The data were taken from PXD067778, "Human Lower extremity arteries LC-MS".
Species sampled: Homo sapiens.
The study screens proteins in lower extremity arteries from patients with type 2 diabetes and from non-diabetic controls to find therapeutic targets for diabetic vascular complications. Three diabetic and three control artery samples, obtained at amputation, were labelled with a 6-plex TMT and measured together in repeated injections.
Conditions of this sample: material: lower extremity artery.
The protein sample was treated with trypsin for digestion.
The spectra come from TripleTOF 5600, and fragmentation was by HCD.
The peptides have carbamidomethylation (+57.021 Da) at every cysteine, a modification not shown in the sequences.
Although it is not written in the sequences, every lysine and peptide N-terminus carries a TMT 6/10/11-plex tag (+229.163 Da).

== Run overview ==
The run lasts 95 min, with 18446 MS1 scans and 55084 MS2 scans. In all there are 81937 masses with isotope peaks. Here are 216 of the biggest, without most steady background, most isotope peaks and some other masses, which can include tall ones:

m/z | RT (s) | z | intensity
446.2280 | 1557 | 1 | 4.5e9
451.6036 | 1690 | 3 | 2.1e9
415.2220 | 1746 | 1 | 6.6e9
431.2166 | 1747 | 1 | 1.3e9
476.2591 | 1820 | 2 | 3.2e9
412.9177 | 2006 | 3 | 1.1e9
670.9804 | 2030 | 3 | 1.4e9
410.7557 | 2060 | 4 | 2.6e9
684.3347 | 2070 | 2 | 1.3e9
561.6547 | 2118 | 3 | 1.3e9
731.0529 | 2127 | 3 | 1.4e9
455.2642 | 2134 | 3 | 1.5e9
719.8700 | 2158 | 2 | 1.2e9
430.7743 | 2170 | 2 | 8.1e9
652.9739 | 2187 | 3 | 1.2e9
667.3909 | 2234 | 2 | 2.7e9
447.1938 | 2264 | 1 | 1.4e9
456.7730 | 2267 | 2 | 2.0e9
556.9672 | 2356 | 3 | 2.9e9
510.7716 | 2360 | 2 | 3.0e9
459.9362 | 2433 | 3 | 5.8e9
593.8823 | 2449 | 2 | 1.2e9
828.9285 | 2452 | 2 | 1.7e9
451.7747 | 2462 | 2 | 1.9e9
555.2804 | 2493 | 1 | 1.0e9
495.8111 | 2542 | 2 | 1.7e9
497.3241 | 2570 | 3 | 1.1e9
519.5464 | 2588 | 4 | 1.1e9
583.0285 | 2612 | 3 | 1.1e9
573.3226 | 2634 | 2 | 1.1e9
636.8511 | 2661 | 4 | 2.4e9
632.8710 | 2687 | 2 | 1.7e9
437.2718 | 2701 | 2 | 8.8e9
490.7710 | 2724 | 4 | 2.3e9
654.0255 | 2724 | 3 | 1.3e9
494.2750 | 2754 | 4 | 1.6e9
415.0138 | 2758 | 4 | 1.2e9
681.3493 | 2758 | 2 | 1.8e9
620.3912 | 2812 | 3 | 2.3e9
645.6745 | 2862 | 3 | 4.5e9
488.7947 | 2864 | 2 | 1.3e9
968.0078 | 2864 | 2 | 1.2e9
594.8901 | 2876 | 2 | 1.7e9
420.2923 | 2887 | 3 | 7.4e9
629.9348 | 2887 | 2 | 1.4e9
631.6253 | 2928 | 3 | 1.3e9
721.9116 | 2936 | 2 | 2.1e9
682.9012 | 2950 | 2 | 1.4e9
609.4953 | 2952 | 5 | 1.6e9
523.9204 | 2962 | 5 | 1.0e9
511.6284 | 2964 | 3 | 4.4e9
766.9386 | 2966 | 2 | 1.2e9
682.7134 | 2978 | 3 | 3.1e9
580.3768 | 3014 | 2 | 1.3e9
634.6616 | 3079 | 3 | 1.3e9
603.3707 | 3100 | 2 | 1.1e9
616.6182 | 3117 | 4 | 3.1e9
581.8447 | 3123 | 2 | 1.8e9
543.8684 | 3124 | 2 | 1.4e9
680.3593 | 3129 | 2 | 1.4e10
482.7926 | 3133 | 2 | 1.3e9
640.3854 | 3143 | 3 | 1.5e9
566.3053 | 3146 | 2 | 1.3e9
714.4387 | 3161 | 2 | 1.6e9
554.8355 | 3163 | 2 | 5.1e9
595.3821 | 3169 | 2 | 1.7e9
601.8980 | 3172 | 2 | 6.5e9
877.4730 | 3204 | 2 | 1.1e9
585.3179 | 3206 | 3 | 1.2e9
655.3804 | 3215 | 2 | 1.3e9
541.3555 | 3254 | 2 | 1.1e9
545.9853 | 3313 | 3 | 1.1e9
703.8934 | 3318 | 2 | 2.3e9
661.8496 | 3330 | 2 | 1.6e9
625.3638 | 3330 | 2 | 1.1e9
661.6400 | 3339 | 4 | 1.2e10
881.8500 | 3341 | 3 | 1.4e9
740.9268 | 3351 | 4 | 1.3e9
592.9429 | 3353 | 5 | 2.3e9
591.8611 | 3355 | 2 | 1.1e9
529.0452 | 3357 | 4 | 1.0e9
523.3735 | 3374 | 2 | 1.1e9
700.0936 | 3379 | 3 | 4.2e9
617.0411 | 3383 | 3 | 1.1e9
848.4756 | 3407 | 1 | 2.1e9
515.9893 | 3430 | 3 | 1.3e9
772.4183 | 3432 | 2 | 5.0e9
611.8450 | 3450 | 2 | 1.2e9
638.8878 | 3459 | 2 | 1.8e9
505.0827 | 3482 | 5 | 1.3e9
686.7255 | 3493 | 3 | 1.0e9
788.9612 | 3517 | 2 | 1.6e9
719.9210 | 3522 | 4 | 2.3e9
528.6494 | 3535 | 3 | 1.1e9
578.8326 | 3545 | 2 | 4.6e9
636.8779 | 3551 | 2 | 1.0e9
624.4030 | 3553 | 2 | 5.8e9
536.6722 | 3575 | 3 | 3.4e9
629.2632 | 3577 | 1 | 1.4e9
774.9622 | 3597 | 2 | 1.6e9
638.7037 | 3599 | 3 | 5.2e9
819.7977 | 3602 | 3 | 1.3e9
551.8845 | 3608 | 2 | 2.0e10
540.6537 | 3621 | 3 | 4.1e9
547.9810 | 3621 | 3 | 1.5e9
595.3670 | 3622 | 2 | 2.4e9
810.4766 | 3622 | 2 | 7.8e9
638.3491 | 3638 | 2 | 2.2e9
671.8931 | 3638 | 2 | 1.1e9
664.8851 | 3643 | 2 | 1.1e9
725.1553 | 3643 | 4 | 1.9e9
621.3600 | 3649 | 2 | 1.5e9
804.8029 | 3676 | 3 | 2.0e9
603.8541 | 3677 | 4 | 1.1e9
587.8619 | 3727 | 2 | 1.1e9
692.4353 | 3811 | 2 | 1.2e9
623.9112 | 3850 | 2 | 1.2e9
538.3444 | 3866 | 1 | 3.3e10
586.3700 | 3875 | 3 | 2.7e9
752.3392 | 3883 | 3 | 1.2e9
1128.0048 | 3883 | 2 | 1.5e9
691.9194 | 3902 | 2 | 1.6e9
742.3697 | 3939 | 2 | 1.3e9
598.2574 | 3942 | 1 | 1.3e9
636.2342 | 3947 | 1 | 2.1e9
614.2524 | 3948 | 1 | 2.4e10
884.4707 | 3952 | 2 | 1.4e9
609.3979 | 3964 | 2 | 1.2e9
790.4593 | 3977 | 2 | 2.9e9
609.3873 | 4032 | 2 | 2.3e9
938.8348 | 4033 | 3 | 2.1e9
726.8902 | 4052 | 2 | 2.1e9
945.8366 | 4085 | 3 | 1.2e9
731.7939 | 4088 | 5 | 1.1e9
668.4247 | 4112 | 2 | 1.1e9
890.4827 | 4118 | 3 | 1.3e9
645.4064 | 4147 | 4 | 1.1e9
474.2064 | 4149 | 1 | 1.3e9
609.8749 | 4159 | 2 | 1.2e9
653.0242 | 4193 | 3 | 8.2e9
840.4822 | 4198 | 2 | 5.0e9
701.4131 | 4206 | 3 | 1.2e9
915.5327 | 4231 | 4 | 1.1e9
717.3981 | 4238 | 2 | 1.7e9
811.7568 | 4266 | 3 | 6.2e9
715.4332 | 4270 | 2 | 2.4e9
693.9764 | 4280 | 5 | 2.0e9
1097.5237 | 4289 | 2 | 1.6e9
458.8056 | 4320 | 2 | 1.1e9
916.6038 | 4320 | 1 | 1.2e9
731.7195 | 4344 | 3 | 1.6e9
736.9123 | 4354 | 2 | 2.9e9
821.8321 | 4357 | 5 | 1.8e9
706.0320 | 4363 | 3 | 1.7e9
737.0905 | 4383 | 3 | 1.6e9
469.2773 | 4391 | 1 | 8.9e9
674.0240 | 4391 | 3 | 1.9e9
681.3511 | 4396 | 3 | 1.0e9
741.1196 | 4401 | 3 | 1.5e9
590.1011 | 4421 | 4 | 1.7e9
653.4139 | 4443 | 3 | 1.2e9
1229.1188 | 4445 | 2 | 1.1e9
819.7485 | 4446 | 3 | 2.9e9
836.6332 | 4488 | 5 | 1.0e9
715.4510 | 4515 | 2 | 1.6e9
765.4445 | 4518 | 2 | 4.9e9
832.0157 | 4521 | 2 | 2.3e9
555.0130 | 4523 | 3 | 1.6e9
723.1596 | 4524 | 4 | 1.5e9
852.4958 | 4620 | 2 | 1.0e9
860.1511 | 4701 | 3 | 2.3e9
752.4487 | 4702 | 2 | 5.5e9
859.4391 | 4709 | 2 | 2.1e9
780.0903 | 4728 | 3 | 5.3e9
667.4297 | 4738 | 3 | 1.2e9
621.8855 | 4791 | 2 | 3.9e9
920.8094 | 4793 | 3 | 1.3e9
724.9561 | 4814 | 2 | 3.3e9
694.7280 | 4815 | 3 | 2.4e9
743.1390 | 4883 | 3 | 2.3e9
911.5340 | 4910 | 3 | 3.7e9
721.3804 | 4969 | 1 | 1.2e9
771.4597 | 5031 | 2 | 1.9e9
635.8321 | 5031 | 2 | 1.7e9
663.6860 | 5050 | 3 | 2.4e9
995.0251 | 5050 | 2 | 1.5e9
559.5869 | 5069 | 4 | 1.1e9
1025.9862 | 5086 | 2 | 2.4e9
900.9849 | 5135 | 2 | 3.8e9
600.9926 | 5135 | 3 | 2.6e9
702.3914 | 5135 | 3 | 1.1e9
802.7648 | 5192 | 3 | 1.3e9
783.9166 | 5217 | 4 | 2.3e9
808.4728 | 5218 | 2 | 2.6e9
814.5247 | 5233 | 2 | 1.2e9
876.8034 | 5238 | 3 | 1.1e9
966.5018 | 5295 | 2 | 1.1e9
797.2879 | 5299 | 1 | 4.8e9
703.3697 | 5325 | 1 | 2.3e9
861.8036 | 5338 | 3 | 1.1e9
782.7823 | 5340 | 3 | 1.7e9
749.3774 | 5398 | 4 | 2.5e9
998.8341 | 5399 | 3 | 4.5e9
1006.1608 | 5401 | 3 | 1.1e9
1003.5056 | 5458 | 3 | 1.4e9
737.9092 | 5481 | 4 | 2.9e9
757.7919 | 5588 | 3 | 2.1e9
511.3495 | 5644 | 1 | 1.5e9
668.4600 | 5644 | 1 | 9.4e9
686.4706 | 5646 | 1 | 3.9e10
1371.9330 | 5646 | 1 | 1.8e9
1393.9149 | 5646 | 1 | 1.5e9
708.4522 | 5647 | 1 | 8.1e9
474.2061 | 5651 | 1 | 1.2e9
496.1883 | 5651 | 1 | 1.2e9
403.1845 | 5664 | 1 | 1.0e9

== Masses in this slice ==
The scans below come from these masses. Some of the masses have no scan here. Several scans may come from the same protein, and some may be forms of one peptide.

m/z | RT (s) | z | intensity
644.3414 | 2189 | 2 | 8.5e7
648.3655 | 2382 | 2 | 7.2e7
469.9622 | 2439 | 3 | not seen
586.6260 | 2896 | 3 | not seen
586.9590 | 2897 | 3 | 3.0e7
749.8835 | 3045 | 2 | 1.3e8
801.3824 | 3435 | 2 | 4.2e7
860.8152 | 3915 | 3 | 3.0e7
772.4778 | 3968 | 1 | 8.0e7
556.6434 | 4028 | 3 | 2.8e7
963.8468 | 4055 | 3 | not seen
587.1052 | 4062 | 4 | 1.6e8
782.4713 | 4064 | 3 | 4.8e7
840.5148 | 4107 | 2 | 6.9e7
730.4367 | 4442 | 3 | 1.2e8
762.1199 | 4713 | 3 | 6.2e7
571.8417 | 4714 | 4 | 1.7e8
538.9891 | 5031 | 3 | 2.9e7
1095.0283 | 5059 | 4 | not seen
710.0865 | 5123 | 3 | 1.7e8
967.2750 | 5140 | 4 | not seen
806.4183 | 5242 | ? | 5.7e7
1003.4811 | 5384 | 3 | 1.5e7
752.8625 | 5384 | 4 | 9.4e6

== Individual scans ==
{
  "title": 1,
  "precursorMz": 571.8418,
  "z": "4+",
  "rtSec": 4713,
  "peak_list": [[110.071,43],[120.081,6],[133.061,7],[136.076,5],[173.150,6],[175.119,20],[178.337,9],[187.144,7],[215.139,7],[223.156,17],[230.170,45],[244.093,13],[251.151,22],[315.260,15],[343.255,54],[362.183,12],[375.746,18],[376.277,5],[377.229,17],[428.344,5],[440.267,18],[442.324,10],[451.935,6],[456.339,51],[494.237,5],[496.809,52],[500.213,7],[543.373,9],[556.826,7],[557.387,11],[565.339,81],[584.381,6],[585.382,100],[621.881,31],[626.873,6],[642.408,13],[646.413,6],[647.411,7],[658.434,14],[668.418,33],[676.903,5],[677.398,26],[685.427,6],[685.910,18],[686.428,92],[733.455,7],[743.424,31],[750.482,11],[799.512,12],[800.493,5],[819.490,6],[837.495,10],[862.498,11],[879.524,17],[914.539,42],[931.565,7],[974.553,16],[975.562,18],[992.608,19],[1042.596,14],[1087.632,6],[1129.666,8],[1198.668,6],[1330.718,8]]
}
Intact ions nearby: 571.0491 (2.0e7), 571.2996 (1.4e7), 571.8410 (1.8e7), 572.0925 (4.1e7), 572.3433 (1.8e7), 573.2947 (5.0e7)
Fragment assignments: y_1 = 175.12, y_4 = 750.48, y_4^2 = 375.75, y_5 = 879.52, y_5^2 = 440.27, y_6 = 992.61, y_6^2 = 496.81, y_7 = 1129.67, y_7^2 = 565.34, y_7^3 = 377.23, y_8^2 = 621.88, y_9^2 = 685.91, y_10^2 = 743.42, b_1 = 343.26, b_2 = 456.34, b_3 = 585.38, b_4 = 686.43, b_5 = 799.51, b_6 = 914.54, b_7 = 1042.60, y_4-NH3 = 733.46, y_5-NH3 = 862.50, y_7-NH3^2 = 556.83, y_9-H2O^2 = 676.90, y_9-NH3^2 = 677.40, b_4-H2O = 668.42, a_1 = 315.26, a_2 = 428.34, a_3 = 557.39, a_4 = 658.43, int(TI-CO) = 187.14, int(TI) = 215.14, int(LH-CO) = 223.16, int(DQ) = 244.09, int(LH) = 251.15, int(DQLH) = 494.24, imm. H = 110.07, imm. F = 120.08, intact tag = 230.17
Assignment: LLETIDQLHLEFAKR
Confidence: very strong, 99%

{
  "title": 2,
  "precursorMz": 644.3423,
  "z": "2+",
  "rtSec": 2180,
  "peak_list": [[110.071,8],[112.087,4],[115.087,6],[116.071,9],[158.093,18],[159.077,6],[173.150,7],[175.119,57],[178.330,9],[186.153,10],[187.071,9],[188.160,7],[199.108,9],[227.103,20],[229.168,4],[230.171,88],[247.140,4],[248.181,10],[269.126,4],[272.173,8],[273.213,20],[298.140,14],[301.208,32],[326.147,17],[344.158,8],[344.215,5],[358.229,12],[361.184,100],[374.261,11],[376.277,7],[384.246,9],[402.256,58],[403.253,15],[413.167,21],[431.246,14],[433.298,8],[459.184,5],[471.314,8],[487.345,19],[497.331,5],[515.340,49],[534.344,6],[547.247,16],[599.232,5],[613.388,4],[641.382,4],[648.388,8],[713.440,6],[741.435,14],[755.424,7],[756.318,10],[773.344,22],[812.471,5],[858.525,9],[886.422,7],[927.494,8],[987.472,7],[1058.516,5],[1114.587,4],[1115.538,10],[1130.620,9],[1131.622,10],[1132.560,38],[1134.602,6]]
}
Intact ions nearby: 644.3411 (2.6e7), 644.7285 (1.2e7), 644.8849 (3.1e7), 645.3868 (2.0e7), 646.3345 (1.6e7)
Fragment assignments: y_1 = 175.12, y_3 = 361.18, y_5 = 547.25, y_7 = 773.34, y_8 = 886.42, y_9 = 987.47, b_1 = 301.21, b_2 = 402.26, b_3 = 515.34, b_5 = 741.44, b_6 = 812.47, b_7 = 927.49, y_1-NH3 = 158.09, y_3-NH3 = 344.16, y_4-NH3 = 459.18, y_7-NH3 = 756.32, b_2-H2O = 384.25, b_3-H2O = 497.33, a_1 = 273.21, a_2 = 374.26, a_3 = 487.35, a_5 = 713.44, int(AD-CO) = 159.08, int(AD) = 187.07, int(PE-CO) = 199.11, int(PE) = 227.10, int(PEA) = 298.14, int(PEAD) = 413.17, int(PEADGE) = 599.23, imm. R-NH3 = 112.09, intact tag = 230.17
Assignment: ATLPEADGER
Confidence: very strong, 99%
Looks chimeric with: GGSPLNTGK (2+, m/z 644.89): b_2 = 344.22, y_1 = 376.28, b_3 = 431.25, y_2 = 433.30, y_3 = 534.34, b_5 = 641.38, y_4 = 648.39, b_6 = 755.42, y_6 = 858.53

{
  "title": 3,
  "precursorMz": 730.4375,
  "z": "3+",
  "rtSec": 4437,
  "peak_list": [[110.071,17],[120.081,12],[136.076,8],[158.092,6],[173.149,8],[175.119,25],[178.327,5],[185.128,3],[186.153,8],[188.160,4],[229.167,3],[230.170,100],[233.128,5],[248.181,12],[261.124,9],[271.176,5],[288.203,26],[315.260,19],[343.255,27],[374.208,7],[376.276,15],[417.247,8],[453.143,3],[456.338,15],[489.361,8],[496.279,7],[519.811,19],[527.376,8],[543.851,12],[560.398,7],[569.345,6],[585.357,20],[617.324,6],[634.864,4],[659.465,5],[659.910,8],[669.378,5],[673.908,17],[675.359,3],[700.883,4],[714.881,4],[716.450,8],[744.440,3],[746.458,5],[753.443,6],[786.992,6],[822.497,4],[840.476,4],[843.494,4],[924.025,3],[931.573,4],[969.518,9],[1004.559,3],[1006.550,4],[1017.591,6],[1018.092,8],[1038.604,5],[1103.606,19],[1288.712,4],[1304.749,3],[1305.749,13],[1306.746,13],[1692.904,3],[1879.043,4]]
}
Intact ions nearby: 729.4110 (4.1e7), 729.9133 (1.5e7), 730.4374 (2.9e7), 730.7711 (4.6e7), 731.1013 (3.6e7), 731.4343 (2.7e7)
Fragment assignments: y_1 = 175.12, y_2 = 288.20, y_3 = 417.25, y_5 = 617.32, y_7 = 843.49, y_8 = 1006.55, y_9 = 1103.61, y_14^2 = 924.03, b_1 = 343.26, b_2 = 456.34, b_3 = 527.38, b_6^2 = 543.85, b_8^2 = 673.91, b_10^2 = 786.99, y_1-NH3 = 158.09, y_2-NH3 = 271.18, a_1 = 315.26, int(PYI) = 374.21, imm. Y = 136.08, intact tag = 230.17
Assignment: ILASDKPYILAEELR
Confidence: very strong, 99%
Looks chimeric with: NLQPASEYTVSLVAIK (3+, m/z 731.10): y_1 = 376.28, y_2 = 489.36, y_3 = 560.40, b_3 = 585.36, y_4 = 659.47, b_5 = 753.44, b_6 = 840.48, b_7 = 969.52

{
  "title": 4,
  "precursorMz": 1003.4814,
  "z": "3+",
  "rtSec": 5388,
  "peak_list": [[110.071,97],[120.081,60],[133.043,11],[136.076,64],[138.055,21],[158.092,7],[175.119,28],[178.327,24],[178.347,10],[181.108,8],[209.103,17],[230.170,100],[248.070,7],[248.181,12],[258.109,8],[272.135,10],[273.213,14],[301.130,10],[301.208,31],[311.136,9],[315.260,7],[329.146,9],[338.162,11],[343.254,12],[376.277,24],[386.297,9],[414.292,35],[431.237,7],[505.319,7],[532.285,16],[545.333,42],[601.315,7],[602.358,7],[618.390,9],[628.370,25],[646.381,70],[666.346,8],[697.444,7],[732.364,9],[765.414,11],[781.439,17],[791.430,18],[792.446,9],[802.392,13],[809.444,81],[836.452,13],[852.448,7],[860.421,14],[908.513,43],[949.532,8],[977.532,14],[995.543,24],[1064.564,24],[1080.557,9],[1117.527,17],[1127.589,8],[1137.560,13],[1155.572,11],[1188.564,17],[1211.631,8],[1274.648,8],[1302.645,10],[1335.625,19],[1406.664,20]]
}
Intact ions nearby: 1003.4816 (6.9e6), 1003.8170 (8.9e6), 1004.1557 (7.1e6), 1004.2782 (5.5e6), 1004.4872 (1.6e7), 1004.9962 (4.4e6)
Fragment assignments: y_1 = 175.12, y_4 = 431.24, y_5 = 532.29, y_7 = 732.36, y_8 = 860.42, y_11 = 1117.53, y_12 = 1188.56, y_13 = 1335.63, y_14 = 1406.66, b_1 = 301.21, b_2 = 414.29, b_3 = 545.33, b_4 = 646.38, b_5 = 809.44, b_6 = 908.51, b_7 = 995.54, b_8 = 1155.57, b_9 = 1302.65, y_1-NH3 = 158.09, y_2-NH3 = 272.14, b_4-H2O = 628.37, b_5-H2O = 791.43, b_7-H2O = 977.53, b_8-H2O = 1137.56, a_1 = 273.21, a_2 = 386.30, a_4 = 618.39, a_9 = 1274.65, int(HA-CO) = 181.11, int(HA) = 209.10, int(SC) = 248.07, int(EQ) = 258.11, int(YH) = 301.13, int(AEQ-H2O) = 311.14, int(AEQ) = 329.15, imm. H = 110.07, imm. F = 120.08, imm. C(cam) = 133.04, imm. Y = 136.08, intact tag = 230.17
Assignment: AIMTYVSCFYHAFAGAEQAETAANR
Confidence: very strong, 99%

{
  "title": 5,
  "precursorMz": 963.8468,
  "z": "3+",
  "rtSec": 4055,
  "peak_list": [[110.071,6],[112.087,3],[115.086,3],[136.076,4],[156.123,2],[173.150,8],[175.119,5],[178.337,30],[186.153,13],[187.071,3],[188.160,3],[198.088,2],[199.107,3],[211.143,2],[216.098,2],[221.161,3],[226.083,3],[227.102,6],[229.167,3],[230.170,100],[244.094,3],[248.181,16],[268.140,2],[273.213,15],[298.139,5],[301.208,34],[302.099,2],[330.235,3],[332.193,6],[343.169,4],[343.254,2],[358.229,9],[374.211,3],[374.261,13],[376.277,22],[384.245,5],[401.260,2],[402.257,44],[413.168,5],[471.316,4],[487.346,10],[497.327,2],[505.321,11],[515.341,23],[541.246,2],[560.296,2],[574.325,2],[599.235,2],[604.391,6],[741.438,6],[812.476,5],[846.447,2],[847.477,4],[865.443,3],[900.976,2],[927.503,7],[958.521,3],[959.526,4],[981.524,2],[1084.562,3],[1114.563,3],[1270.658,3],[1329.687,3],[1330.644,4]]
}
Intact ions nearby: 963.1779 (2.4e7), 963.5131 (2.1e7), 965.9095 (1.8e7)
Fragment assignments: y_1 = 376.28, y_2 = 505.32, y_3 = 604.39, y_5 = 847.48, b_1 = 301.21, b_2 = 402.26, b_3 = 515.34, b_5 = 741.44, b_6 = 812.48, b_7 = 927.50, b_2-H2O = 384.25, b_3-H2O = 497.33, a_1 = 273.21, a_2 = 374.26, a_3 = 487.35, int(AD) = 187.07, int(QS-H2O) = 198.09, int(PE-CO) = 199.11, int(LP) = 211.14, int(QS) = 216.10, int(NE-H2O) = 226.08, int(PE) = 227.10, int(NE) = 244.09, int(PEA) = 298.14, int(DGE) = 302.10, int(PEAD) = 413.17, int(PEADGE) = 599.24, imm. R-NH3 = 112.09, intact tag = 230.17
Assignment: ATLPEADGERQSIMAIQNEVEK at M+2
Confidence: weak, 45%
Alternatives: ATLPEADGERQ[+0.9840]SIMAIQNEVEK at M+1 (weak, 40%); something unlisted (very weak, 15%)

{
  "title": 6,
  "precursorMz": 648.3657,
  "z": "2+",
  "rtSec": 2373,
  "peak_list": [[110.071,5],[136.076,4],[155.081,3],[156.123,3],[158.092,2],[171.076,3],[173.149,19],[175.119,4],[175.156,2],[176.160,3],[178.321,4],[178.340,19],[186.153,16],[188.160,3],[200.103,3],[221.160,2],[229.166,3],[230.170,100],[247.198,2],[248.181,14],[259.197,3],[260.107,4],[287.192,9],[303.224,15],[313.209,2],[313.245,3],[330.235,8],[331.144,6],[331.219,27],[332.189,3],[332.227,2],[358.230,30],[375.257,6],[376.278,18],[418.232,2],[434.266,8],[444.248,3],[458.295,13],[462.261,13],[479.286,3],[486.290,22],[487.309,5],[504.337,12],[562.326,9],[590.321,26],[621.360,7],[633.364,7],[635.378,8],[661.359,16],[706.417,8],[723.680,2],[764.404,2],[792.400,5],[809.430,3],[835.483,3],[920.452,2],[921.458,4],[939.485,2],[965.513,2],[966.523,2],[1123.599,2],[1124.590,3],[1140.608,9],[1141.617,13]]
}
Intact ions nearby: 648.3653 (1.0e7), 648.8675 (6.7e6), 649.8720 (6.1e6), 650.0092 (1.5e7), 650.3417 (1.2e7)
Fragment assignments: y_1 = 376.28, y_2 = 504.34, y_3 = 635.38, y_4 = 706.42, y_6 = 965.51, b_1 = 331.22, b_2 = 462.26, b_3 = 590.32, b_4 = 661.36, b_5 = 792.40, b_6 = 920.45, y_2-NH3 = 487.31, b_2-H2O = 444.25, a_1 = 303.22, a_2 = 434.27, a_3 = 562.33, a_4 = 633.36, a_5 = 764.40, int(MQA) = 331.14, intact tag = 230.17, y_6 iso1 = 966.52
Assignment: TMQAMQK
Confidence: very strong, 99%

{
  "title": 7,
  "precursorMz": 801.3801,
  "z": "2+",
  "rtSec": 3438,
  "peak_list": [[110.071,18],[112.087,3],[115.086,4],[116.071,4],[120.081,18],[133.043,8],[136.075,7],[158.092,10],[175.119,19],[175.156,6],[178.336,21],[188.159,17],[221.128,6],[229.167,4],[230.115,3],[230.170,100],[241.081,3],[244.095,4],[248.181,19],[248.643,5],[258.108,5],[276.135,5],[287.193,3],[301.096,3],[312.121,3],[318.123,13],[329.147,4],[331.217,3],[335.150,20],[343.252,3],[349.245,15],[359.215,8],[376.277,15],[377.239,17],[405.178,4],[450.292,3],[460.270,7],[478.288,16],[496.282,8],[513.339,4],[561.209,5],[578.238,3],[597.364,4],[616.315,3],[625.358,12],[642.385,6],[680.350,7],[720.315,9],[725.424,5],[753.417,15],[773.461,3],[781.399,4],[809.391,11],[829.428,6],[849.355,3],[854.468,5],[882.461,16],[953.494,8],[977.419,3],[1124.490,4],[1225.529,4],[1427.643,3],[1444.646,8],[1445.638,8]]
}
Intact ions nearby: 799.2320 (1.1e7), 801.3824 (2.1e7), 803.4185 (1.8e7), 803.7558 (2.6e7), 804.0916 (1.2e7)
Fragment assignments: y_1 = 175.12, y_2 = 335.15, y_4 = 578.24, y_6 = 720.32, y_7 = 849.36, y_8 = 977.42, y_9 = 1124.49, y_10 = 1225.53, b_1 = 377.24, b_2 = 478.29, b_3 = 625.36, b_4 = 753.42, b_5 = 882.46, b_6 = 953.49, b_10 = 1427.64, y_1-NH3 = 158.09, y_2-NH3 = 318.12, y_4-NH3 = 561.21, a_1 = 349.25, a_2 = 450.29, a_3 = 597.36, a_4 = 725.42, a_5 = 854.47, int(QEA) = 329.15, int(FQE) = 405.18, imm. R-NH3 = 112.09, imm. F = 120.08, imm. C(cam) = 133.04, intact tag = 230.17
Assignment: FTFQEAANECR
Confidence: very strong, 99%

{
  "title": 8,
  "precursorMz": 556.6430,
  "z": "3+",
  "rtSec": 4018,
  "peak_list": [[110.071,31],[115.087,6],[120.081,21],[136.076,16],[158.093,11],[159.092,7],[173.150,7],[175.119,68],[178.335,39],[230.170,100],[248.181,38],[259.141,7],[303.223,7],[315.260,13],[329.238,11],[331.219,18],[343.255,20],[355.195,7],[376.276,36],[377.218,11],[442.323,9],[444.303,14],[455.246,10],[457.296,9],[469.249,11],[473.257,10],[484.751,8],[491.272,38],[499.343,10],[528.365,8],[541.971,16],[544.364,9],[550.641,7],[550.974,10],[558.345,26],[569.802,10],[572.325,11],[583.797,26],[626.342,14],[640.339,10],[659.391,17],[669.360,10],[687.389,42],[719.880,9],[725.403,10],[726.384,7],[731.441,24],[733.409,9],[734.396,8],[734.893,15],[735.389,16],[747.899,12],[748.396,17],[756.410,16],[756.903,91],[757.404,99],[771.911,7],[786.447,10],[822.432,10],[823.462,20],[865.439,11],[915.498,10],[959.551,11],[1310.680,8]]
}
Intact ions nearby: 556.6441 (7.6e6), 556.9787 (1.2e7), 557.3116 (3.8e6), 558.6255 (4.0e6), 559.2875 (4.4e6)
Fragment assignments: y_1 = 175.12, y_6 = 731.44, y_8^2 = 491.27, y_11^2 = 669.36, b_1 = 331.22, b_2 = 444.30, b_3 = 558.35, b_4 = 687.39, y_1-NH3 = 158.09, y_2-NH3 = 259.14, y_7-NH3 = 865.44, a_1 = 303.22, a_4 = 659.39, precursor-H2O^3 = 550.64, precursor-NH3^3 = 550.97, intact tag = 230.17
Assignment: TINEVETQILTR with a sodium ion in place of a proton (+21.982 Da) (unlocalised)
Confidence: strong, 90%

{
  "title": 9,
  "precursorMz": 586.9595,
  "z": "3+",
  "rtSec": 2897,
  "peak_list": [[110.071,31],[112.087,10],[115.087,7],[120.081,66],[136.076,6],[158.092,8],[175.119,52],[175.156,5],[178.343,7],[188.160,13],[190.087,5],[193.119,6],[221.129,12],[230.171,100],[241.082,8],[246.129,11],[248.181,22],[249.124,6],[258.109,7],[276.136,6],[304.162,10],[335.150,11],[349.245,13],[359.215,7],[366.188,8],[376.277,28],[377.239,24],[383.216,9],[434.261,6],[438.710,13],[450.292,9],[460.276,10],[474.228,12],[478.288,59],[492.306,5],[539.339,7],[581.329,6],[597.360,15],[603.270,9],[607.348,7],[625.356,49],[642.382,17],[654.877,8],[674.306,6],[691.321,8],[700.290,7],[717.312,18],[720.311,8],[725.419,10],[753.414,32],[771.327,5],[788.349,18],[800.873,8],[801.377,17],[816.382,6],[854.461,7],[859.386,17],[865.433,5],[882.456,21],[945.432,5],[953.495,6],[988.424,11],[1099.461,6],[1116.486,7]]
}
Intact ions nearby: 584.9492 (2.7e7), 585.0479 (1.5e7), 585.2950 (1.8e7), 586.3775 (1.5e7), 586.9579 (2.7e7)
Fragment assignments: y_1 = 175.12, y_3^2 = 246.13, y_7^2 = 438.71, y_11^2 = 691.32, b_1 = 377.24, b_2 = 478.29, b_3 = 625.36, b_4 = 753.41, b_5 = 882.46, b_6 = 953.50, y_1-NH3 = 158.09, y_3-NH3 = 474.23, y_4-NH3 = 603.27, y_5-NH3 = 717.31, y_6-NH3 = 788.35, y_7-NH3 = 859.39, y_8-NH3 = 988.42, y_9-NH3 = 1116.49, b_2-H2O = 460.28, b_3-H2O = 607.35, b_5-NH3 = 865.43, a_1 = 349.25, a_2 = 450.29, a_3 = 597.36, a_4 = 725.42, a_5 = 854.46, int(TF-CO) = 221.13, int(TF) = 249.12, int(QE) = 258.11, int(FQ) = 276.14, imm. R-NH3 = 112.09, imm. F = 120.08, intact tag = 230.17
Assignment: FTFQEAANECRR at M+1
Confidence: very strong, 99%

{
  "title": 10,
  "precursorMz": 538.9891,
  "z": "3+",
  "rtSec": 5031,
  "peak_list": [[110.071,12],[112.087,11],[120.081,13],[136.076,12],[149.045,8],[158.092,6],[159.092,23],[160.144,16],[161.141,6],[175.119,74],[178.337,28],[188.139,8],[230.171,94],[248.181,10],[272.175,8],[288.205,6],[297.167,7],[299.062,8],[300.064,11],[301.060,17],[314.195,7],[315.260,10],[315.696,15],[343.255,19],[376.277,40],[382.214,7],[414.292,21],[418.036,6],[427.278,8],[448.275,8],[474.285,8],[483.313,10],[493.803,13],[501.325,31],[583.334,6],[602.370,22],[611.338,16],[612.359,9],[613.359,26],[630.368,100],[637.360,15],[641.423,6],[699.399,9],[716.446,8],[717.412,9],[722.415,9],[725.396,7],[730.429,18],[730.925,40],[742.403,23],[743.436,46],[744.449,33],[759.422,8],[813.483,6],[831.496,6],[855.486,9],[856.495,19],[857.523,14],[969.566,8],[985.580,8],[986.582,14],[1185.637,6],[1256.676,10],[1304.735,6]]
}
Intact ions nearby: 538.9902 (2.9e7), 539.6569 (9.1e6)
Fragment assignments: y_1 = 175.12, y_4^2 = 315.70, y_5 = 759.42, b_1 = 343.26, b_2 = 414.29, b_3 = 501.33, b_4 = 630.37, b_7 = 985.58, y_1-NH3 = 158.09, y_2-NH3 = 314.20, y_3-NH3 = 427.28, y_4-NH3 = 613.36, y_5-NH3 = 742.40, y_6-NH3 = 855.49, b_3-H2O = 483.31, b_4-H2O = 612.36, a_1 = 315.26, a_4 = 602.37, imm. R-NH3 = 112.09, imm. W = 159.09, intact tag = 230.17
Assignment: LASELLEWIRR
Confidence: very strong, 99%

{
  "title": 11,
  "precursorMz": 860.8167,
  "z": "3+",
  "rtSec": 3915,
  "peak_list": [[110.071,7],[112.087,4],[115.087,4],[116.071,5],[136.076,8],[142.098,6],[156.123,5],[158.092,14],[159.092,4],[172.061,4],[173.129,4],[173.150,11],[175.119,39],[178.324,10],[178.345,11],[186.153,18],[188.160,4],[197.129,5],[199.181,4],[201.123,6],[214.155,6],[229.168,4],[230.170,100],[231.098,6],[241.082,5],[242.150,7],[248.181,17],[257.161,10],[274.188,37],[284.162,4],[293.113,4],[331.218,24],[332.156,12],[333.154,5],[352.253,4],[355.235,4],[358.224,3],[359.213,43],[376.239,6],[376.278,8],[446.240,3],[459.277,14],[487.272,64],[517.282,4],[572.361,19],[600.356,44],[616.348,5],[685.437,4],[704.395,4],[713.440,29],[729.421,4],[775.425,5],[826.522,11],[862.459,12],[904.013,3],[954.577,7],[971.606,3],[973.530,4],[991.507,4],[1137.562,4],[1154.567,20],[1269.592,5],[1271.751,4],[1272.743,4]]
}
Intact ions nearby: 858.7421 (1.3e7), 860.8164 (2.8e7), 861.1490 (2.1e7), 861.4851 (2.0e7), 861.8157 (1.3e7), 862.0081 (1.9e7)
Fragment assignments: y_1 = 175.12, y_2 = 274.19, y_6 = 704.40, y_7 = 775.43, y_8 = 862.46, y_9 = 991.51, y_10 = 1154.57, y_11 = 1269.59, b_1 = 359.21, b_2 = 487.27, b_3 = 600.36, b_4 = 713.44, b_5 = 826.52, b_6 = 954.58, y_1-NH3 = 158.09, y_2-NH3 = 257.16, b_13-H2O^2 = 973.53, a_1 = 331.22, a_2 = 459.28, a_3 = 572.36, int(SL-CO) = 173.13, int(SL) = 201.12, int(QI-CO) = 214.16, int(TE) = 231.10, int(QI) = 242.15, int(YE) = 293.11, int(QIL) = 355.24, imm. R-NH3 = 112.09, imm. Y = 136.08, intact tag = 230.17
Assignment: EQILLQKDYESASLTEVR
Confidence: very strong, 99%

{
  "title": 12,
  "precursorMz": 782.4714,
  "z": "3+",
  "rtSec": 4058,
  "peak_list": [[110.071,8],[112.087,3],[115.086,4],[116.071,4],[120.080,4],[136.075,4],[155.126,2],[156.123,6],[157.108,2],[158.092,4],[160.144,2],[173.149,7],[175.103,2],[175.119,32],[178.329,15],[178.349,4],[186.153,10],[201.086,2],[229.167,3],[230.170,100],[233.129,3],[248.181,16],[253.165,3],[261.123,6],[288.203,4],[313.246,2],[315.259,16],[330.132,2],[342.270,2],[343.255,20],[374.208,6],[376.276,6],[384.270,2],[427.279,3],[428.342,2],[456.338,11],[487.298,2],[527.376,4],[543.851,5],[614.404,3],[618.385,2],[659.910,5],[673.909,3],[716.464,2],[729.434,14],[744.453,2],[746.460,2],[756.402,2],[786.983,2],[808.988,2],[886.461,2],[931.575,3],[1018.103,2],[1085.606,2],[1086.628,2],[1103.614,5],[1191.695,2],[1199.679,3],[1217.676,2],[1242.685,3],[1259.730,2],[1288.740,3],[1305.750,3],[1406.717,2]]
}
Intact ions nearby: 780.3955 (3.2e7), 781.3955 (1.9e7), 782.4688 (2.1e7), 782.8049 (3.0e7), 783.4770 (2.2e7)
Relative to scan 3, the neutral mass is about 156.10 Da heavier. Shared peaks include that scan's b_1, b_2, b_3, b_6^2, b_8^2 and y_1.
Fragment assignments: y_1 = 175.12, y_11^2 = 808.99, b_1 = 343.26, b_2 = 456.34, b_3 = 527.38, b_4 = 614.40, b_5 = 729.43, b_6^2 = 543.85, b_8^2 = 673.91, y_1-H2O = 157.11, y_1-NH3 = 158.09, y_3-NH3 = 427.28, y_6-NH3 = 756.40, y_10-NH3 = 1242.69, a_1 = 315.26, a_2 = 428.34, int(AEE) = 330.13, int(PYI) = 374.21, int(KPY) = 618.39, imm. R-NH3 = 112.09, imm. Y = 136.08, intact tag = 230.17
Assignment: ILASDKPYILAEELRR
Confidence: very strong, 99%

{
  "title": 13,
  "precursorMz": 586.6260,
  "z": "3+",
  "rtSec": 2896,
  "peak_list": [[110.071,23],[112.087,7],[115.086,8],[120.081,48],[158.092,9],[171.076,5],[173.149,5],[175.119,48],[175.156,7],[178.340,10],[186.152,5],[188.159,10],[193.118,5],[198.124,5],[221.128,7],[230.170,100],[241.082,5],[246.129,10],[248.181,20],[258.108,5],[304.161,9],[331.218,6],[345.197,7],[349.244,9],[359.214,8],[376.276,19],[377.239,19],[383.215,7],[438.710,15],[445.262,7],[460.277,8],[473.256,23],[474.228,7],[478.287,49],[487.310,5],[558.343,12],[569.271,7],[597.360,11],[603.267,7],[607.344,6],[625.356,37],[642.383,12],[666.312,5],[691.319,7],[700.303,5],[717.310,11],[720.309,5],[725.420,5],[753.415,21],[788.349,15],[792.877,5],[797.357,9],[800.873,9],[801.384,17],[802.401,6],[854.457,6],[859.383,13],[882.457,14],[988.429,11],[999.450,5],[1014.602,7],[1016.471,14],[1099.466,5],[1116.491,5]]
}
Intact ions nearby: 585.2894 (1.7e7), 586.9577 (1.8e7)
Compared with scan 7, this peptide measures about 156.11 Da heavier. Shared peaks include that scan's b_1, b_2, b_3, b_4, b_5 and y_1.
Fragment assignments: y_1 = 175.12, y_2 = 331.22, y_3^2 = 246.13, y_7^2 = 438.71, y_11^2 = 691.32, b_1 = 377.24, b_2 = 478.29, b_3 = 625.36, b_4 = 753.42, b_5 = 882.46, y_1-NH3 = 158.09, y_3-NH3 = 474.23, y_4-NH3 = 603.27, y_5-NH3 = 717.31, y_6-NH3 = 788.35, y_7-NH3 = 859.38, y_8-NH3 = 988.43, y_9-NH3 = 1116.49, b_2-H2O = 460.28, b_3-H2O = 607.34, a_1 = 349.24, a_3 = 597.36, a_4 = 725.42, a_5 = 854.46, int(QE) = 258.11, imm. R-NH3 = 112.09, imm. F = 120.08, intact tag = 230.17
Assignment: FTFQEAANECRR
Confidence: very strong, 99%

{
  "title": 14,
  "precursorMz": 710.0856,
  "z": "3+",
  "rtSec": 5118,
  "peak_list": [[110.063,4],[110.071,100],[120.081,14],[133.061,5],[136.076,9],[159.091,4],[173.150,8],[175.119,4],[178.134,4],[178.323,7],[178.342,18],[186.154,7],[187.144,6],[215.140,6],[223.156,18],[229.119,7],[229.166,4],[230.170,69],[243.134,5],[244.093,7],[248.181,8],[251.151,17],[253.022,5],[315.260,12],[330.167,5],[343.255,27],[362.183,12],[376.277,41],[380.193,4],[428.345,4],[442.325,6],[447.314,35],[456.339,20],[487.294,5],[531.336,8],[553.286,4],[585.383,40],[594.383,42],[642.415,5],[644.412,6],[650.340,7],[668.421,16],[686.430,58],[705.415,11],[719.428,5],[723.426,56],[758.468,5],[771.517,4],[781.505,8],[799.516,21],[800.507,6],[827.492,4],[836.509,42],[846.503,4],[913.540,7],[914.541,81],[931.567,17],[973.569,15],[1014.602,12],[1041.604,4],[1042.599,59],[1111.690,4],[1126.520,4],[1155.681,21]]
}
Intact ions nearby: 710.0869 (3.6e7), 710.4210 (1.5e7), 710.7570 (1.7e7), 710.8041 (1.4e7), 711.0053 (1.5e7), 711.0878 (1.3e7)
Relative to scan 1, the neutral mass is about 156.10 Da lighter. Recurring here: scan 1's b_1, b_2, b_3, b_4, b_5, b_6 and b_7. Shifted by that mass: scan 1's y_4 to 594.38 (y_3 here), y_5 to 723.43 (y_4 here), y_6 to 836.51 (y_5 here), y_7 to 973.57 (y_6 here).
Fragment assignments: y_1 = 376.28, y_2 = 447.31, y_3 = 594.38, y_4 = 723.43, y_5 = 836.51, y_6 = 973.57, b_1 = 343.26, b_2 = 456.34, b_3 = 585.38, b_4 = 686.43, b_5 = 799.52, b_6 = 914.54, b_7 = 1042.60, b_8 = 1155.68, y_4-H2O = 705.42, b_4-H2O = 668.42, b_5-H2O = 781.51, a_1 = 315.26, a_2 = 428.35, a_5 = 771.52, a_7 = 1014.60, int(TI-CO) = 187.14, int(TI) = 215.14, int(LH-CO) = 223.16, int(ID) = 229.12, int(LE) = 243.13, int(DQ) = 244.09, int(LH) = 251.15, int(TID) = 330.17, int(HLE-H2O) = 362.18, int(HLE) = 380.19, imm. H = 110.07, imm. F = 120.08, intact tag = 230.17
Assignment: LLETIDQLHLEFAK
Confidence: very strong, 99%

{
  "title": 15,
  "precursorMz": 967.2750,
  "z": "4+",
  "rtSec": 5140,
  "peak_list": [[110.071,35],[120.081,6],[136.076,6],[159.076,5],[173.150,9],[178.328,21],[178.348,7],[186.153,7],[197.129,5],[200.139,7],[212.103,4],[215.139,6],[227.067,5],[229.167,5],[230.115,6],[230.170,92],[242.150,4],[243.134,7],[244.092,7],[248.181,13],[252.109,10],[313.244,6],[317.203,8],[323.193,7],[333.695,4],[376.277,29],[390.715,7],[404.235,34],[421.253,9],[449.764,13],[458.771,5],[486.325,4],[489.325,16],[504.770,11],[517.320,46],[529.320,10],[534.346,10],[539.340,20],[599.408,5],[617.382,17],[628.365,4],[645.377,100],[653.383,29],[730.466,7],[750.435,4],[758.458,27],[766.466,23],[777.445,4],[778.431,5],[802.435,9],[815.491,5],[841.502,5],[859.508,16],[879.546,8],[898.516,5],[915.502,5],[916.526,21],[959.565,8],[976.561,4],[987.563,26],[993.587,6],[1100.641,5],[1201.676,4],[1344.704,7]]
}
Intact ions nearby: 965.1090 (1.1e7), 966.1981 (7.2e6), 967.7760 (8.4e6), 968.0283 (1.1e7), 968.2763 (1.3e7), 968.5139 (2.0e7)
Fragment assignments: y_1 = 376.28, y_2 = 539.34, y_3 = 653.38, y_4 = 766.47, y_5 = 879.55, y_6 = 993.59, b_1 = 317.20, b_2 = 404.24, b_3 = 517.32, b_4 = 645.38, b_5 = 758.46, b_6 = 859.51, b_7 = 916.53, b_8 = 987.56, b_9 = 1100.64, b_11 = 1344.70, y_6-NH3 = 976.56, b_6-H2O = 841.50, b_7-H2O = 898.52, a_3 = 489.33, a_4 = 617.38, a_5 = 730.47, int(TG) = 159.08, int(IT-H2O) = 197.13, int(TGA-H2O) = 212.10, int(IT) = 215.14, int(TGA) = 230.12, int(IQ) = 242.15, int(LE) = 243.13, int(DQ) = 244.09, int(HN) = 252.11, int(KQ) = 486.33, int(QLK) = 599.41, int(KQYE) = 778.43, imm. H = 110.07, imm. Y = 136.08, intact tag = 230.17
Assignment: SSIQITGALEDQMNQLKQYEHNIINYK
Confidence: very strong, 99%

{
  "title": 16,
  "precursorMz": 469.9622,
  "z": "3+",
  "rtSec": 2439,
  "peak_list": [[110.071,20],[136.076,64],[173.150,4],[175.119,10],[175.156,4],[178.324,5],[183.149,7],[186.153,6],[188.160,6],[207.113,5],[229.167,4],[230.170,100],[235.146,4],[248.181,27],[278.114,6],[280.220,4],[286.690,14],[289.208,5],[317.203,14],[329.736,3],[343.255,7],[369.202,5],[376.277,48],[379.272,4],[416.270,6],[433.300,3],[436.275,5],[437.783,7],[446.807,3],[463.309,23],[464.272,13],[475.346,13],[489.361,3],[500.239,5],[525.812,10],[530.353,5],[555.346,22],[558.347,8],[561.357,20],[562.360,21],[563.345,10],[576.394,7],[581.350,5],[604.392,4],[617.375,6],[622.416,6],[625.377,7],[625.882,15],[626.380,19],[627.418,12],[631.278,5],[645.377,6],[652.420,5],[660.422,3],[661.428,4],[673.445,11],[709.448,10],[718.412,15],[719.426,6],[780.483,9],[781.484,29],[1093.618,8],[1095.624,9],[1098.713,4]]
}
Fragment assignments: y_1 = 376.28, y_2 = 463.31, y_3 = 576.39, y_4 = 673.45, b_1 = 317.20, b_2 = 416.27, b_3^2 = 286.69, b_3-NH3 = 555.35, b_4-NH3 = 718.41, a_1 = 289.21, imm. Y = 136.08, intact tag = 230.17
Assignment: SVRYPISK
Confidence: very strong, 99%

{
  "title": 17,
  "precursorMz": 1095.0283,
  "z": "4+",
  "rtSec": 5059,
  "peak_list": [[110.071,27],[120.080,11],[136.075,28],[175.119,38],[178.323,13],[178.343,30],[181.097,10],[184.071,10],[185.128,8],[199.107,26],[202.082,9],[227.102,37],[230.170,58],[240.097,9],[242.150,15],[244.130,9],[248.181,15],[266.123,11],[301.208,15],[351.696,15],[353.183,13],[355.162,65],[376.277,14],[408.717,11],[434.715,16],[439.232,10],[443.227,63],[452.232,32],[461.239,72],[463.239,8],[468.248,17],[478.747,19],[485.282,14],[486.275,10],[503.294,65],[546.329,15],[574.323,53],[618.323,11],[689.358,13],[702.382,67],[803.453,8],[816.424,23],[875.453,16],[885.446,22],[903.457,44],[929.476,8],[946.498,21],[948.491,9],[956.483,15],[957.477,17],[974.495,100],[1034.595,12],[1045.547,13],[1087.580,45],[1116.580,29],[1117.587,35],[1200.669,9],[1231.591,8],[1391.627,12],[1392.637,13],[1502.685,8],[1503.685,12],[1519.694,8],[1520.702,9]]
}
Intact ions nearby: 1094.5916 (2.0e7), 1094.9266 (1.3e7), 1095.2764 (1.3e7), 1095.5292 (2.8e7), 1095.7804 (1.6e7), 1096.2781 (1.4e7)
Fragment assignments: y_1 = 175.12, y_4 = 503.29, y_5 = 618.32, y_6 = 689.36, y_9 = 1045.55, y_10 = 1116.58, y_12 = 1391.63, y_13 = 1519.69, b_1 = 301.21, b_2 = 461.24, b_3 = 574.32, b_4 = 702.38, b_5 = 816.42, b_6 = 903.46, b_7 = 974.50, b_8 = 1087.58, b_9 = 1200.67, y_4-H2O = 485.28, b_2-H2O = 443.23, b_6-H2O = 885.45, b_7-H2O = 956.48, a_3 = 546.33, a_7 = 946.50, int(TP-H2O) = 181.10, int(NS-H2O) = 184.07, int(AI) = 185.13, int(TP) = 199.11, int(NS) = 202.08, int(PE) = 227.10, int(LQ) = 242.15, int(HQ) = 266.12, int(PEQ) = 355.16, int(PEQL) = 468.25, imm. H = 110.07, imm. F = 120.08, imm. Y = 136.08, intact tag = 230.17, y_10 iso1 = 1117.59, y_12 iso1 = 1392.64, y_13 iso1 = 1520.70
Assignment: ACLQNSAIIATPEQLQAAYEDGFHQCDAGWLADQTVR
Confidence: very strong, 99%

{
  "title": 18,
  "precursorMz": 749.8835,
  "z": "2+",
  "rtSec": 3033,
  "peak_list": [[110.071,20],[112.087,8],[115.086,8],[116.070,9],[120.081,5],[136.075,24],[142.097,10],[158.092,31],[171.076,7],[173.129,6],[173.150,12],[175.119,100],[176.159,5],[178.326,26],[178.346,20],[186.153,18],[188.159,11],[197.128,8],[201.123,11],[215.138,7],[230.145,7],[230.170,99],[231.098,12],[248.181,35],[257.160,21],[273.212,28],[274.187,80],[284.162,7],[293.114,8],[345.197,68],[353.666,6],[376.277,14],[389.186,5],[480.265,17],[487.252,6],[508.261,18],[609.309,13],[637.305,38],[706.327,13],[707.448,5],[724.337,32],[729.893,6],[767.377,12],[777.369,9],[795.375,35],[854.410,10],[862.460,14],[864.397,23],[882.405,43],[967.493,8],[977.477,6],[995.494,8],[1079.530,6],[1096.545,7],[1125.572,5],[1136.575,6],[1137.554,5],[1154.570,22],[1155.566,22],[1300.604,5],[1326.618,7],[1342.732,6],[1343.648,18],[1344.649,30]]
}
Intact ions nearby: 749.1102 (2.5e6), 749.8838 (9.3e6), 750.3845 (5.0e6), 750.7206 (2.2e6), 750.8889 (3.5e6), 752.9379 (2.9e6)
Relative to scan 11, the neutral mass is about 1081.68 Da lighter. The peaks in common include that scan's y_1, y_2, y_8 and y_10.
Fragment assignments: y_1 = 175.12, y_2 = 274.19, y_8 = 862.46, y_10 = 1154.57, b_1 = 345.20, b_2 = 508.26, b_3 = 637.31, b_4 = 724.34, b_5 = 795.38, b_6 = 882.41, b_7 = 995.49, b_8 = 1096.55, y_1-NH3 = 158.09, y_2-NH3 = 257.16, y_4-NH3 = 487.25, b_4-H2O = 706.33, b_5-H2O = 777.37, b_6-H2O = 864.40, b_7-H2O = 977.48, a_2 = 480.27, a_3 = 609.31, a_5 = 767.38, a_6 = 854.41, a_7 = 967.49, int(SL-CO) = 173.13, int(LT-H2O) = 197.13, int(SL) = 201.12, int(LT) = 215.14, int(TE) = 231.10, int(YE) = 293.11, imm. R-NH3 = 112.09, imm. Y = 136.08, intact tag = 230.17, y_10 iso1 = 1155.57
Assignment: DYESASLTEVR
Confidence: very strong, 99%

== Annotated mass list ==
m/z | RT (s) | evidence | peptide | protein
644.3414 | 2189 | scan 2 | ATLPEADGER | ACTN2
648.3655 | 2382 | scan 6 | TMQAMQK | ACTN2
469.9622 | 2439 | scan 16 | SVRYPISK | ACAN
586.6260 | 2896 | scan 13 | FTFQEAANECRR | ACAN
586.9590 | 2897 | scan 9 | FTFQEAANECRR at M+1 | ACAN
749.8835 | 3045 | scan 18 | DYESASLTEVR | ACTN2
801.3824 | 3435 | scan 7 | FTFQEAANECR | ACAN
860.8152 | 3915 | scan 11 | EQILLQKDYESASLTEVR | ACTN2
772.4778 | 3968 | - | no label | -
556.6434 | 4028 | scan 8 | TINEVETQILTR, carrying a sodium ion in place of a proton (+21.982 Da) at an undetermined site | ACTN2
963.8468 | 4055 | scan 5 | ATLPEADGERQSIMAIQNEVEK at M+2 (uncertain) | ACTN2
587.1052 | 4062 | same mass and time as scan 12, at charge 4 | ILASDKPYILAEELRR | ACTN2
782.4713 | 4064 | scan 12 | ILASDKPYILAEELRR | ACTN2
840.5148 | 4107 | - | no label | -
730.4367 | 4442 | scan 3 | ILASDKPYILAEELR | ACTN2
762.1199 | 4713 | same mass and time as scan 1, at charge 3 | LLETIDQLHLEFAKR | ACTN2
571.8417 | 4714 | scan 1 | LLETIDQLHLEFAKR | ACTN2
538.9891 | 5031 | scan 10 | LASELLEWIRR | ACTN2 (or a close relative)
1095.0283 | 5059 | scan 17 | ACLQNSAIIATPEQLQAAYEDGFHQCDAGWLADQTVR | ACAN
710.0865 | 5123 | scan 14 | LLETIDQLHLEFAK | ACTN2
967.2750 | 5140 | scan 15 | SSIQITGALEDQMNQLKQYEHNIINYK | ACTN2
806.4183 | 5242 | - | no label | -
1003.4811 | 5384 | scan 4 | AIMTYVSCFYHAFAGAEQAETAANR | ACTN2 (or a close relative)
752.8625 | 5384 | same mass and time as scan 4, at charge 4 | AIMTYVSCFYHAFAGAEQAETAANR | ACTN2 (or a close relative)

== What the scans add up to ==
- Scans 1, 2, 3, 4, 5, 6, 8, 10, 11, 12, 14, 15 and 18: 13 peptides of Alpha-actinin-2 (ACTN2, P35609). These scans cover residues 244-268, 289-299, 312-318, 421-438, 510-524, 563-584, 663-689, 734-745 and 837-852 of its 894 residues. 2 of the peptides could also come from a close relative.
- Scans 7, 9, 13, 16 and 17: 4 peptides of Aggrecan core protein (ACAN, P16112). These scans cover residues 174-210, 264-275 and 306-313 of its 2530 residues.